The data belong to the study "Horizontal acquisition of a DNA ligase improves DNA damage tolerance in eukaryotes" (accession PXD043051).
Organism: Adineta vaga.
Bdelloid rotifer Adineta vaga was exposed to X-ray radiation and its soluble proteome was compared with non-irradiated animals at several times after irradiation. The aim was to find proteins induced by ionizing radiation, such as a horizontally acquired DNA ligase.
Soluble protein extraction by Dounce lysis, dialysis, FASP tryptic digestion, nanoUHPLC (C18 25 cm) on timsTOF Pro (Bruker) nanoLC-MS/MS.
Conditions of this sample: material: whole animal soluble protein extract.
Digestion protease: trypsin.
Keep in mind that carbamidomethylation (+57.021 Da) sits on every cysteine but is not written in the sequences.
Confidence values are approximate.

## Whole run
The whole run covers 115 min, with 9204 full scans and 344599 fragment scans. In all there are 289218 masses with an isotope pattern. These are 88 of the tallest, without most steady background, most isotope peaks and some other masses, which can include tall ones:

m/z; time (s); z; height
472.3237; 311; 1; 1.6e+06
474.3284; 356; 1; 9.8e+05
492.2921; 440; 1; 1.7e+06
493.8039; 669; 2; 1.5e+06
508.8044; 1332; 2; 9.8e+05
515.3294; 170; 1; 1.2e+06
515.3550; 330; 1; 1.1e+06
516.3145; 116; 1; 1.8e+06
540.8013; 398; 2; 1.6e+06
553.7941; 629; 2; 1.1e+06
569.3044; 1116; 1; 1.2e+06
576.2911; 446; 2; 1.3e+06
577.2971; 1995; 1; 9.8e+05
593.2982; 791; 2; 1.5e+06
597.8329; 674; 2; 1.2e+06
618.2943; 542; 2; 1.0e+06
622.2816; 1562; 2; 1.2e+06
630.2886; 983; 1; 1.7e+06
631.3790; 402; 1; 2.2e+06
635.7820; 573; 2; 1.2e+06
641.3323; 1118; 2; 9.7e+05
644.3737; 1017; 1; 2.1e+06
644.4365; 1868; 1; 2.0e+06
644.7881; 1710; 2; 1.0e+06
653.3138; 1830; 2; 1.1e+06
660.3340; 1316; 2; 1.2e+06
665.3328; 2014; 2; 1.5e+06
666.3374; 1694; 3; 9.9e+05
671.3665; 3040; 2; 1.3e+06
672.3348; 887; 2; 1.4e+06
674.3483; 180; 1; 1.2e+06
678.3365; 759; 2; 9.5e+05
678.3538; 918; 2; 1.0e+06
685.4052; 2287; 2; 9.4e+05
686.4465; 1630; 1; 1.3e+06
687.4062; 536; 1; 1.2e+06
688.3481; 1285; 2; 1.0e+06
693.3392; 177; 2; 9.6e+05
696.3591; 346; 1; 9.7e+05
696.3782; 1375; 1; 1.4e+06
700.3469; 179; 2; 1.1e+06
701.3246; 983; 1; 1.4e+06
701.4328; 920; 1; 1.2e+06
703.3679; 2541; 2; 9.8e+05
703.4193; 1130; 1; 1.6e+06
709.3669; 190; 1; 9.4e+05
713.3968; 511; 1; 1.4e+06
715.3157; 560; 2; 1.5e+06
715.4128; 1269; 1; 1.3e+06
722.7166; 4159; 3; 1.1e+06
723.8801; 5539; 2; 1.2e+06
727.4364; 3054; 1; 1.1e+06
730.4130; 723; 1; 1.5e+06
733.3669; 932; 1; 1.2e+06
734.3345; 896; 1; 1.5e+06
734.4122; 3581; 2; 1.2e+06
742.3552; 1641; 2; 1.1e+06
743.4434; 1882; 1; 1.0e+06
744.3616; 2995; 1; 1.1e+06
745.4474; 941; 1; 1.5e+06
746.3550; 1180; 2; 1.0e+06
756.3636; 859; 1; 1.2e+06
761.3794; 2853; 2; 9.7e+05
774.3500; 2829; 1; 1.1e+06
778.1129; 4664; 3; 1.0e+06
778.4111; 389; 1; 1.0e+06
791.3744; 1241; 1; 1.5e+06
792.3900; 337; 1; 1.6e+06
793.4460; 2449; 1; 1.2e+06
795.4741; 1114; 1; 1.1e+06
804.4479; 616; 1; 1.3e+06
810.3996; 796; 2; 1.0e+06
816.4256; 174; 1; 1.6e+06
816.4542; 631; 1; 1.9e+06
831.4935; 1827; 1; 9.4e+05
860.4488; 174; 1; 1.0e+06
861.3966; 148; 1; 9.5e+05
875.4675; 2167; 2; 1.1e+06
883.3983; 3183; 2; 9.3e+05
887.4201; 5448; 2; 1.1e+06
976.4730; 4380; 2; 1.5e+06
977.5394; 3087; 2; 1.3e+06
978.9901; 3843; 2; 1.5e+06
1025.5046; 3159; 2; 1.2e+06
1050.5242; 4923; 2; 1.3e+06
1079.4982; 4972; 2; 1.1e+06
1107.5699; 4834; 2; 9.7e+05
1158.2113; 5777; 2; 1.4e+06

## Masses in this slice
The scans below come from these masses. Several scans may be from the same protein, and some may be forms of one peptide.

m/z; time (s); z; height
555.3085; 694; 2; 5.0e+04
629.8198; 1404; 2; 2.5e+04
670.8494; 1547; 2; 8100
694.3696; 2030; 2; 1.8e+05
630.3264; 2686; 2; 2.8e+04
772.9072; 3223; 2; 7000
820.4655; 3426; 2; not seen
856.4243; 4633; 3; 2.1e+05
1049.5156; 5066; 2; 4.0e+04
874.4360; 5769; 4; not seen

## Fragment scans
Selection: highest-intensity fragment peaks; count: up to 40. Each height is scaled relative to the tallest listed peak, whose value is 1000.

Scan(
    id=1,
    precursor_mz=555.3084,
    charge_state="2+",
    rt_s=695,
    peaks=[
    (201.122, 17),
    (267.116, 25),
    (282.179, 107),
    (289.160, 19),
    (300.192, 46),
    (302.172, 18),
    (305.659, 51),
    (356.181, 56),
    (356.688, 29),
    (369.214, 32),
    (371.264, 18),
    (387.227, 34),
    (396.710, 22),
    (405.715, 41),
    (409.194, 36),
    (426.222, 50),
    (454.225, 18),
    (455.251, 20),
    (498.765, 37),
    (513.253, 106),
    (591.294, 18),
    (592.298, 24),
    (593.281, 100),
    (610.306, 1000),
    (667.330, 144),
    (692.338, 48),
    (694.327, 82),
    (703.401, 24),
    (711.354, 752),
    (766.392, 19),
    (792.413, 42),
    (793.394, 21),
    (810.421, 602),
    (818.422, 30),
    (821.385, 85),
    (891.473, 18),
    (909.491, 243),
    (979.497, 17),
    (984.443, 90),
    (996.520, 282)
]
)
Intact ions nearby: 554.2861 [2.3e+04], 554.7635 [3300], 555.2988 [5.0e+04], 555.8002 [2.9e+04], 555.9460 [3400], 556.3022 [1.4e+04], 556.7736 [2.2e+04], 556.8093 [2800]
Best candidate: ISVVTPSHNR, very strong, 99%
From: Glycosyltransferase 2-like domain-containing protein (EDS130_LOCUS7106, A0A813W1G8, Adineta ricciae)
Identified fragments: 610.306: y5 | 711.354: y6 | 810.421: y7 | 996.520: y9 | 909.491: y8 | 282.179: b3-H2O | 513.253: y4 | 593.281: y5-NH3 | 694.327: y6-NH3 | 356.181: y6^2 | 305.659: y5^2 | 426.222: y3 | 300.192: b3 | 792.413: y7-H2O | 405.715: y7^2 | 498.765: y9^2 | 409.194: y3-NH3 | 387.227: internal SVVT | 592.298: y5-H2O | 396.710: y7-H2O^2 | 793.394: y7-NH3 | 455.251: y8^2 | 289.160: y2 | 891.473: y8-H2O | 979.497: y9-NH3 | 201.122: b2

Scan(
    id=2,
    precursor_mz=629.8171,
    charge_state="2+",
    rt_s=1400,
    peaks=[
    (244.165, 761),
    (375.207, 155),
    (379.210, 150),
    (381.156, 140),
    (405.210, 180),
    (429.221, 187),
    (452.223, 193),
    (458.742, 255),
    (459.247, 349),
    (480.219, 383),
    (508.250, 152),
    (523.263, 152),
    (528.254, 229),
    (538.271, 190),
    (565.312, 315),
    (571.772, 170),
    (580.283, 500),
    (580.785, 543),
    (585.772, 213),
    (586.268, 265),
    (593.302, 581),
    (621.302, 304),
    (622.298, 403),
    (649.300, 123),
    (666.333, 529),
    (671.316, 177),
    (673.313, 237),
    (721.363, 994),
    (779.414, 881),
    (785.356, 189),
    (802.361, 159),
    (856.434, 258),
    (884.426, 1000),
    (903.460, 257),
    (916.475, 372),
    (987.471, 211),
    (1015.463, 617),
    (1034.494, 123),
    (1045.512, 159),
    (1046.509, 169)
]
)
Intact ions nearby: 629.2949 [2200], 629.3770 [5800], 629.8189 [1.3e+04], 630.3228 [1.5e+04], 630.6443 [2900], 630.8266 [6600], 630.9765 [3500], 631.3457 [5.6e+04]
Best candidate: VNEHLQYMPK, very strong, 99%
From: a variant or close relative of Glycosyltransferase 2-like domain-containing protein (EDS130_LOCUS7106, A0A813W1G8, Adineta ricciae)
Identified fragments: 884.426: b7 | 721.363: b6 | 779.414: y6 | 244.165: y2 | 1015.463: b8 | 593.302: b5 | 580.785: y9^2+i | 666.333: y5 | 580.283: y9^2 | 480.219: b4 | 916.475: y7 | 565.312: a5 | 621.302: precursor-NH3^2 | 856.434: a7 | 458.742: y7^2 | 987.471: a8 | 452.223: a4 | 538.271: y4 | 571.772: y9-NH3^2 | 1046.509: y8+i | 1045.512: y8 | 375.207: y3 | 523.263: y8^2 | 508.250: internal EHLQ | 379.210: internal HLQ | 649.300: y5-NH3

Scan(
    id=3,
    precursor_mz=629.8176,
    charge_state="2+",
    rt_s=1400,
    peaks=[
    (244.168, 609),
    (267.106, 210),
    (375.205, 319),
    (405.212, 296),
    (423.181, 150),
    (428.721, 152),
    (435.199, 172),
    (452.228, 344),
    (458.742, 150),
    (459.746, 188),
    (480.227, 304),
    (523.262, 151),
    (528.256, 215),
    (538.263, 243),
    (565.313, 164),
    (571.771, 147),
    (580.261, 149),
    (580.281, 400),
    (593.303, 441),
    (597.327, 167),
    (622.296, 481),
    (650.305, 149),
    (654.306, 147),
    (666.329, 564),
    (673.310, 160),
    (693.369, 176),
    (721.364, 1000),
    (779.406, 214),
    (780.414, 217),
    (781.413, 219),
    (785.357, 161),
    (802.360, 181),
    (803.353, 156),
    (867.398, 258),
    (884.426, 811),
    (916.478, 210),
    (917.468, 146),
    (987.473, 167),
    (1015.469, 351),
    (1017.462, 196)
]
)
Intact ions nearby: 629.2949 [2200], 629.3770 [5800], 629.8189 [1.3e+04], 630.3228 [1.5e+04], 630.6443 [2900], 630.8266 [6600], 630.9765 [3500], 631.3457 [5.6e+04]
The same precursor as scan 2 and at about the same time. Recurring here: that scan's y3, y4, y5, y6, y7, y7^2, y8^2 and y9^2.
Best candidate: VNEHLQYMPK, very strong, 99%
From: a variant or close relative of Glycosyltransferase 2-like domain-containing protein (EDS130_LOCUS7106, A0A813W1G8, Adineta ricciae)
Identified fragments: 721.364: b6 | 884.426: b7 | 244.168: y2 | 666.329: y5 | 593.303: b5 | 580.281: y9^2 | 1015.469: b8 | 452.228: a4 | 375.205: y3 | 480.227: b4 | 405.212: internal LQY | 867.398: b7-NH3 | 538.263: y4 | 781.413: y6+2i | 780.414: y6+i | 779.406: y6 | 916.478: y7 | 693.369: a6 | 987.473: a8 | 565.313: a5 | 523.262: y8^2 | 458.742: y7^2 | 571.771: y9-NH3^2

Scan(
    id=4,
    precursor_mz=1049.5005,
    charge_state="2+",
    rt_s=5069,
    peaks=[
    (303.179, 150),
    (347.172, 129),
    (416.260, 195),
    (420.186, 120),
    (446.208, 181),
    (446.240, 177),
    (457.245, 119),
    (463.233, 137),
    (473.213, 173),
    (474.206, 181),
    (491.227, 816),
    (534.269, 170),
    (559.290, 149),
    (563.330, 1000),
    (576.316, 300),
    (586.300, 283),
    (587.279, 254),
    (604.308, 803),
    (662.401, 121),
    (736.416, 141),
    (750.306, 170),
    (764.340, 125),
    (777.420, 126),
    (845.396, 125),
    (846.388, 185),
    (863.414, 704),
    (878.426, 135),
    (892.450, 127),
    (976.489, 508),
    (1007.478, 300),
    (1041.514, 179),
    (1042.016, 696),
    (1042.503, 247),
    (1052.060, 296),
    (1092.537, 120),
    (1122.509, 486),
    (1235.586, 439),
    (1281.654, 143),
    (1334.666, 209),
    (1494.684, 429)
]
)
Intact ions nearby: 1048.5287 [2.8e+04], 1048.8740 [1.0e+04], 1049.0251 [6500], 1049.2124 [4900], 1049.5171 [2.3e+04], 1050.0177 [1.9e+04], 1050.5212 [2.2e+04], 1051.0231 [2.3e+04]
Best candidate: ASGQFICVLDDDDVFLQR, very strong, 99%
From: a variant or close relative of Glycosyltransferase 2-like domain-containing protein (EDS130_LOCUS7106, A0A813W1G8, Adineta ricciae)
Identified fragments: 563.330: y4 | 491.227: b5 | 604.308: b6 | 863.414: b8 | 976.489: b9 | 1122.509: y9 | 1235.586: y10 | 1494.684: y12 | 576.316: a6 | 1007.478: y8 | 586.300: b6-H2O | 587.279: b6-NH3 | 1334.666: y11 | 416.260: y3 | 846.388: b8-NH3 | 474.206: b5-NH3 | 446.240: internal GQFI | 473.213: b5-H2O | 303.179: y2 | 463.233: a5 | 892.450: y7 | 777.420: y6 | 764.340: b7 | 845.396: b8-H2O | 662.401: y5 | 420.186: internal SGQF

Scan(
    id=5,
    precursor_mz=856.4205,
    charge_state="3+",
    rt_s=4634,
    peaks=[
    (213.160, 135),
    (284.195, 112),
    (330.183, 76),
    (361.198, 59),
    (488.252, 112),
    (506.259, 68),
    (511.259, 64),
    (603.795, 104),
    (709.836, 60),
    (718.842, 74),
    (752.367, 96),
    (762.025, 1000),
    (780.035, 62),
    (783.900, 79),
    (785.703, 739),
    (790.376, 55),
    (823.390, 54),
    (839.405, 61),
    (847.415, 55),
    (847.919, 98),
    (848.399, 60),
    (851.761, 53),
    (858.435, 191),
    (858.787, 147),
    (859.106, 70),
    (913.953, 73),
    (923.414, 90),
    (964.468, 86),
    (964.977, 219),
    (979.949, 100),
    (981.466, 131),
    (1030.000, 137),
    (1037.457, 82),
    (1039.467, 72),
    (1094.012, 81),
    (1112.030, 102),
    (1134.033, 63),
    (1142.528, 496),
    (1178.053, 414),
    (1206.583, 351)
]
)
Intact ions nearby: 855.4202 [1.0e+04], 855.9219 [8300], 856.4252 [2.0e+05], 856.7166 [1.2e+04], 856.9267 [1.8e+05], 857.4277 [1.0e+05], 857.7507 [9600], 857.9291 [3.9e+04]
Best candidate: VLAPLDIEFEHIIHDCGSTDGTK, strong, 90%
From: Glycosyltransferase 2-like domain-containing protein (EDS130_LOCUS7106, A0A813W1G8, Adineta ricciae)
Identified fragments: 762.025: y20^3 | 785.703: y21^3 | 1142.528: y20^2 | 1178.053: y21^2 | 213.160: b2 | 284.195: b3 | 979.949: y17^2 | 923.414: y16^2 | 1037.457: y18^2 | 1094.012: y19^2 | 1134.033: y20-NH3^2

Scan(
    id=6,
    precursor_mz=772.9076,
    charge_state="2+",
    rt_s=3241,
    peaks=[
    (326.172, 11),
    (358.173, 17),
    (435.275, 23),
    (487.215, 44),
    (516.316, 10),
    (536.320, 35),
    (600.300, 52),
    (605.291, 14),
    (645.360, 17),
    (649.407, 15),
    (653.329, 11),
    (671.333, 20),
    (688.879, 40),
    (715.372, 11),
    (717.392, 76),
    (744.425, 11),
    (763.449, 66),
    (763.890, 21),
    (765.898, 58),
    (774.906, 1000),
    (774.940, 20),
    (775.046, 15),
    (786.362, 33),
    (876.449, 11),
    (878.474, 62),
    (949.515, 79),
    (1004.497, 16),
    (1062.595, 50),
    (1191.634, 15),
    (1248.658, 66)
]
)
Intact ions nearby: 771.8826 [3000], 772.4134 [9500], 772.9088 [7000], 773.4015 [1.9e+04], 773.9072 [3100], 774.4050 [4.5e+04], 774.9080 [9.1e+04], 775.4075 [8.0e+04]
Best candidate: unidentified

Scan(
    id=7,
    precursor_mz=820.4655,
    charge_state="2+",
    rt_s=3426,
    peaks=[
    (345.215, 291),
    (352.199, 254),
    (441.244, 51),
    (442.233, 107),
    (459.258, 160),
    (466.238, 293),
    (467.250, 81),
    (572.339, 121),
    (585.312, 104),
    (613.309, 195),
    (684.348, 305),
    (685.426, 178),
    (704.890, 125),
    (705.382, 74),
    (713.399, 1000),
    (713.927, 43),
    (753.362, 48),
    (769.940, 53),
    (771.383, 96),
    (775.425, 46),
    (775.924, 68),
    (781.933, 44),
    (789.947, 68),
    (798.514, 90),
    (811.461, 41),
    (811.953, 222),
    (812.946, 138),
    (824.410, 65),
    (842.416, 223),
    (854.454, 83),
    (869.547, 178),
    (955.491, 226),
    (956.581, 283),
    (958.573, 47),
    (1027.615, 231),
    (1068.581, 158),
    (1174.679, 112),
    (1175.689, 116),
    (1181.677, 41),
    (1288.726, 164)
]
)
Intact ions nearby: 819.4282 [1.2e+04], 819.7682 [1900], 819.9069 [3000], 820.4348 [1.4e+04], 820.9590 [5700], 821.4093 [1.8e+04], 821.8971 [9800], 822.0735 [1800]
Best candidate: TIHNFASAILLNPTK, very strong, 99%
From: a variant or close relative of Glycosyltransferase 2-like domain-containing protein (EDS130_LOCUS7106, A0A813W1G8, Adineta ricciae)
Identified fragments: 713.399: y13^2 | 684.348: b6 | 466.238: b4 | 345.215: y3 | 956.581: y9 | 352.199: b3 | 1027.615: y10 | 955.491: b9 | 842.416: b8 | 811.953: precursor-NH3^2 | 613.309: b5 | 869.547: y8 | 685.426: y6 | 1288.726: y12 | 459.258: y4 | 1068.581: b10 | 704.890: y13-NH3^2 | 572.339: y5 | 1175.689: y11+i | 1174.679: y11 | 442.233: y4-NH3 | 585.312: a5 | 771.383: b7 | 798.514: y7 | 824.410: b8-H2O | 769.940: y14^2 | 441.244: y4-H2O | 753.362: b7-H2O | 811.461: precursor-H2O^2 | 1181.677: b11

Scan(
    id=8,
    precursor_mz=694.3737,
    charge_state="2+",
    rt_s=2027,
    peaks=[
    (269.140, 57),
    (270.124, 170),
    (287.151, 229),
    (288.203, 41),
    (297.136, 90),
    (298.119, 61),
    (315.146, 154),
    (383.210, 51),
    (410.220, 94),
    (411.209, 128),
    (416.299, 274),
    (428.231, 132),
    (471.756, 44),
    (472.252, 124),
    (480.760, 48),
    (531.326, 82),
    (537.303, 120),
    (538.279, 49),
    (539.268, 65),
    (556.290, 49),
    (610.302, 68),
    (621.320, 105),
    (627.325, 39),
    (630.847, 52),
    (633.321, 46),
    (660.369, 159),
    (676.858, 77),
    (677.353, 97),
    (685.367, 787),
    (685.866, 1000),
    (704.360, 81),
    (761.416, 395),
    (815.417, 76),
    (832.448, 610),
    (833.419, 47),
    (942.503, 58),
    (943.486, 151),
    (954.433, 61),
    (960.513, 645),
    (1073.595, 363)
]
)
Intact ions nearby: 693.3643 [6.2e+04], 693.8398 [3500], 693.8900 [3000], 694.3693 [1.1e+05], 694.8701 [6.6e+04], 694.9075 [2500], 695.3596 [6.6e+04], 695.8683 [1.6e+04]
Best candidate: QWIQATEDLRK, very strong, 99%
From: Glycosyltransferase 2-like domain-containing protein (EDS130_LOCUS7106, A0A813W1G8, Adineta ricciae)
Identified fragments: 685.866: precursor-H2O^2+i | 685.367: precursor-H2O^2 | 960.513: y8 | 832.448: y7 | 761.416: y6 | 1073.595: y9 | 416.299: y3 | 287.151: a2 | 660.369: y5 | 315.146: b2 | 943.486: y8-NH3 | 428.231: b3 | 472.252: y8-NH3^2 | 537.303: y9^2 | 621.320: b10^2 | 410.220: b3-H2O | 297.136: b2-H2O | 531.326: y4 | 610.302: b5-NH3 | 298.119: b2-NH3 | 954.433: b8-H2O | 942.503: y8-H2O | 556.290: b4 | 538.279: b4-H2O | 480.760: y8^2 | 471.756: y8-H2O^2 | 627.325: b5

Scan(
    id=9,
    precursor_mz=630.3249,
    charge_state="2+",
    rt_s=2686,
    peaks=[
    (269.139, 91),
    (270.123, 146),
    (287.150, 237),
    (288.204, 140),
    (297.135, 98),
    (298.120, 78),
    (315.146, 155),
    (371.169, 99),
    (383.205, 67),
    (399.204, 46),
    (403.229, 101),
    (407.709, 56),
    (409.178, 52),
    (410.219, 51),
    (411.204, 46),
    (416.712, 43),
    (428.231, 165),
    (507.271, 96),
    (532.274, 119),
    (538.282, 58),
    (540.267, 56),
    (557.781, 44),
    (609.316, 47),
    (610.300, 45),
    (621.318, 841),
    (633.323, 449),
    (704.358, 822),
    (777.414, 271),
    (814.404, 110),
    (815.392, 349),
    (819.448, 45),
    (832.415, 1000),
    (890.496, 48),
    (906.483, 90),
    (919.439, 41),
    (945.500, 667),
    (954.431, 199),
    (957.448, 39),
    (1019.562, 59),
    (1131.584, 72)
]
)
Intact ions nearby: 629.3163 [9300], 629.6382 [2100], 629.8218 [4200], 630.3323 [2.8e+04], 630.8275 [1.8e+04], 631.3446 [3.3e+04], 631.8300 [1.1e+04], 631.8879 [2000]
Compared with scan 8, the neutral mass is about 128.10 Da lighter. The peaks in common include scan 8's b2 and b3. Moved by the same mass: scan 8's y3 to 288.204 (y2 here), y4 to 403.229 (y3 here), y5 to 532.274 (y4 here), y6 to 633.323 (y5 here), y7 to 704.358 (y6 here).
Best candidate: QWIQATEDLR, very strong, 99%
From: Glycosyltransferase 2-like domain-containing protein (EDS130_LOCUS7106, A0A813W1G8, Adineta ricciae)
Identified fragments: 832.415: y7 | 621.318: precursor-H2O^2 | 704.358: y6 | 945.500: y8 | 633.323: y5 | 815.392: y7-NH3 | 287.150: a2 | 954.431: b8-H2O | 428.231: b3 | 315.146: b2 | 288.204: y2 | 532.274: y4 | 814.404: y7-H2O | 403.229: y3 | 297.135: b2-H2O | 298.120: b2-NH3 | 1131.584: y9 | 538.282: b4-H2O | 407.709: y7-H2O^2 | 410.219: b3-H2O | 609.316: b5-H2O | 411.204: b3-NH3 | 610.300: b5-NH3 | 557.781: y9-NH3^2 | 416.712: y7^2

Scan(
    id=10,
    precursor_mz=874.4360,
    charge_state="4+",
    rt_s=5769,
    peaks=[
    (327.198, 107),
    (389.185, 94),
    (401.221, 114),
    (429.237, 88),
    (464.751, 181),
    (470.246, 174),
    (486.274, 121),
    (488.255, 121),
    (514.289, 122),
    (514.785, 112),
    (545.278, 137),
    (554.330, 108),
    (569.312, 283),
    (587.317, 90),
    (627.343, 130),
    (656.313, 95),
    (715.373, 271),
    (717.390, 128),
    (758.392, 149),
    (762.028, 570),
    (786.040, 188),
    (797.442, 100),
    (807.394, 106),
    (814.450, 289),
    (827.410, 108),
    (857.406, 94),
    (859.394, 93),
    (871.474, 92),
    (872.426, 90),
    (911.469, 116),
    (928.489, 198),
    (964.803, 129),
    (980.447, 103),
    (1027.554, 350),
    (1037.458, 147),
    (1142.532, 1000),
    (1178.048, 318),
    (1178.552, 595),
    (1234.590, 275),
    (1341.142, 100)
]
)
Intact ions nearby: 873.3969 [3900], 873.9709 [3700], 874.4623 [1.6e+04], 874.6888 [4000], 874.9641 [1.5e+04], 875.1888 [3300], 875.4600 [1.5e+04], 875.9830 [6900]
Relative to scan 5, this peptide measures about 927.48 Da heavier. Shared peaks include scan 5's y18^2, y20^2, y20^3 and y21^2.
Best candidate: VAVMSVQVNVLAPLDIEFEHIIHDCGSTDGTK, strong, 90%
From: Glycosyltransferase 2-like domain-containing protein (EDS130_LOCUS7106, A0A813W1G8, Adineta ricciae)
Identified fragments: 1142.532: y20^2 | 1178.552: y21^2+i | 762.028: y20^3 | 1027.554: b10 | 1178.048: y21^2 | 814.450: b8 | 569.312: b6-H2O | 1234.590: y22^2 | 715.373: b7 | 928.489: b9 | 470.246: b5-H2O | 1037.458: y18^2 | 488.255: b5 | 911.469: b9-NH3 | 401.221: b4 | 1341.142: y24^2 | 389.185: internal AVMS | 587.317: b6

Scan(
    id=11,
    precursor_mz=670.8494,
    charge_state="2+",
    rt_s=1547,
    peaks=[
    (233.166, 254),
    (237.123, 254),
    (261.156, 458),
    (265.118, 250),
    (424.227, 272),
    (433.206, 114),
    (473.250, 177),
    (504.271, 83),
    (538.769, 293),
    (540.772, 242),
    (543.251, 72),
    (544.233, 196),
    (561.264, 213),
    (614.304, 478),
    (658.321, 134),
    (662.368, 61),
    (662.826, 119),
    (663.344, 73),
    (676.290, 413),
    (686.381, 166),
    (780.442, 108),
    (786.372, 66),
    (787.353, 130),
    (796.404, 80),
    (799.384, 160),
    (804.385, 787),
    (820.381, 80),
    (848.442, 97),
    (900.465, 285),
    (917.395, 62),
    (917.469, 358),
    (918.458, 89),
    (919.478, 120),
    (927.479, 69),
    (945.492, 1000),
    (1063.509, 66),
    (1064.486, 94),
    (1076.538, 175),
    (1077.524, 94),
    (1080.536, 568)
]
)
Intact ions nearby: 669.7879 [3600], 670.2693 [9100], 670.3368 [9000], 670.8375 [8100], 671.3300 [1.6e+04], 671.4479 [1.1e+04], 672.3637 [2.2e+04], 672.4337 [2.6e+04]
Best candidate: IFYIKDQGDNK, very strong, 99%
From: a variant or close relative of Glycosyltransferase 2-like domain-containing protein (EDS130_LOCUS7106, A0A813W1G8, Adineta ricciae)
Identified fragments: 804.385: y7 | 1080.536: b9 | 614.304: y10^2 | 676.290: y6 | 917.469: y8 | 424.227: b3 | 233.166: a2 | 540.772: b9^2 | 561.264: y5 | 544.233: y5-NH3 | 787.353: y7-NH3 | 433.206: y4 | 543.251: y5-H2O | 786.372: y7-H2O | 1063.509: b9-NH3

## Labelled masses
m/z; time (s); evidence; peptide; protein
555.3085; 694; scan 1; ISVVTPSHNR; Glycosyltransferase 2-like domain-containing protein (A0A813W1G8)
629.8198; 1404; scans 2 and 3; VNEHLQYMPK; a variant or close relative of Glycosyltransferase 2-like domain-containing protein (A0A813W1G8)
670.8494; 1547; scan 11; IFYIKDQGDNK; a variant or close relative of Glycosyltransferase 2-like domain-containing protein (A0A813W1G8)
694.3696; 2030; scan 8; QWIQATEDLRK; Glycosyltransferase 2-like domain-containing protein (A0A813W1G8)
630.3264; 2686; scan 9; QWIQATEDLR; Glycosyltransferase 2-like domain-containing protein (A0A813W1G8)
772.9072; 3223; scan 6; unlabelled; -
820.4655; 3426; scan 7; TIHNFASAILLNPTK; a variant or close relative of Glycosyltransferase 2-like domain-containing protein (A0A813W1G8)
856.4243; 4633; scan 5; VLAPLDIEFEHIIHDCGSTDGTK; Glycosyltransferase 2-like domain-containing protein (A0A813W1G8)
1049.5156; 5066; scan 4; ASGQFICVLDDDDVFLQR; a variant or close relative of Glycosyltransferase 2-like domain-containing protein (A0A813W1G8)
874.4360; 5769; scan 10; VAVMSVQVNVLAPLDIEFEHIIHDCGSTDGTK; Glycosyltransferase 2-like domain-containing protein (A0A813W1G8)

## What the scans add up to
- Scans 1, 2, 3, 4, 5, 7, 8, 9, 10 and 11: 9 peptides of Glycosyltransferase 2-like domain-containing protein (EDS130_LOCUS7106, A0A813W1G8, Adineta ricciae) or of its close relatives.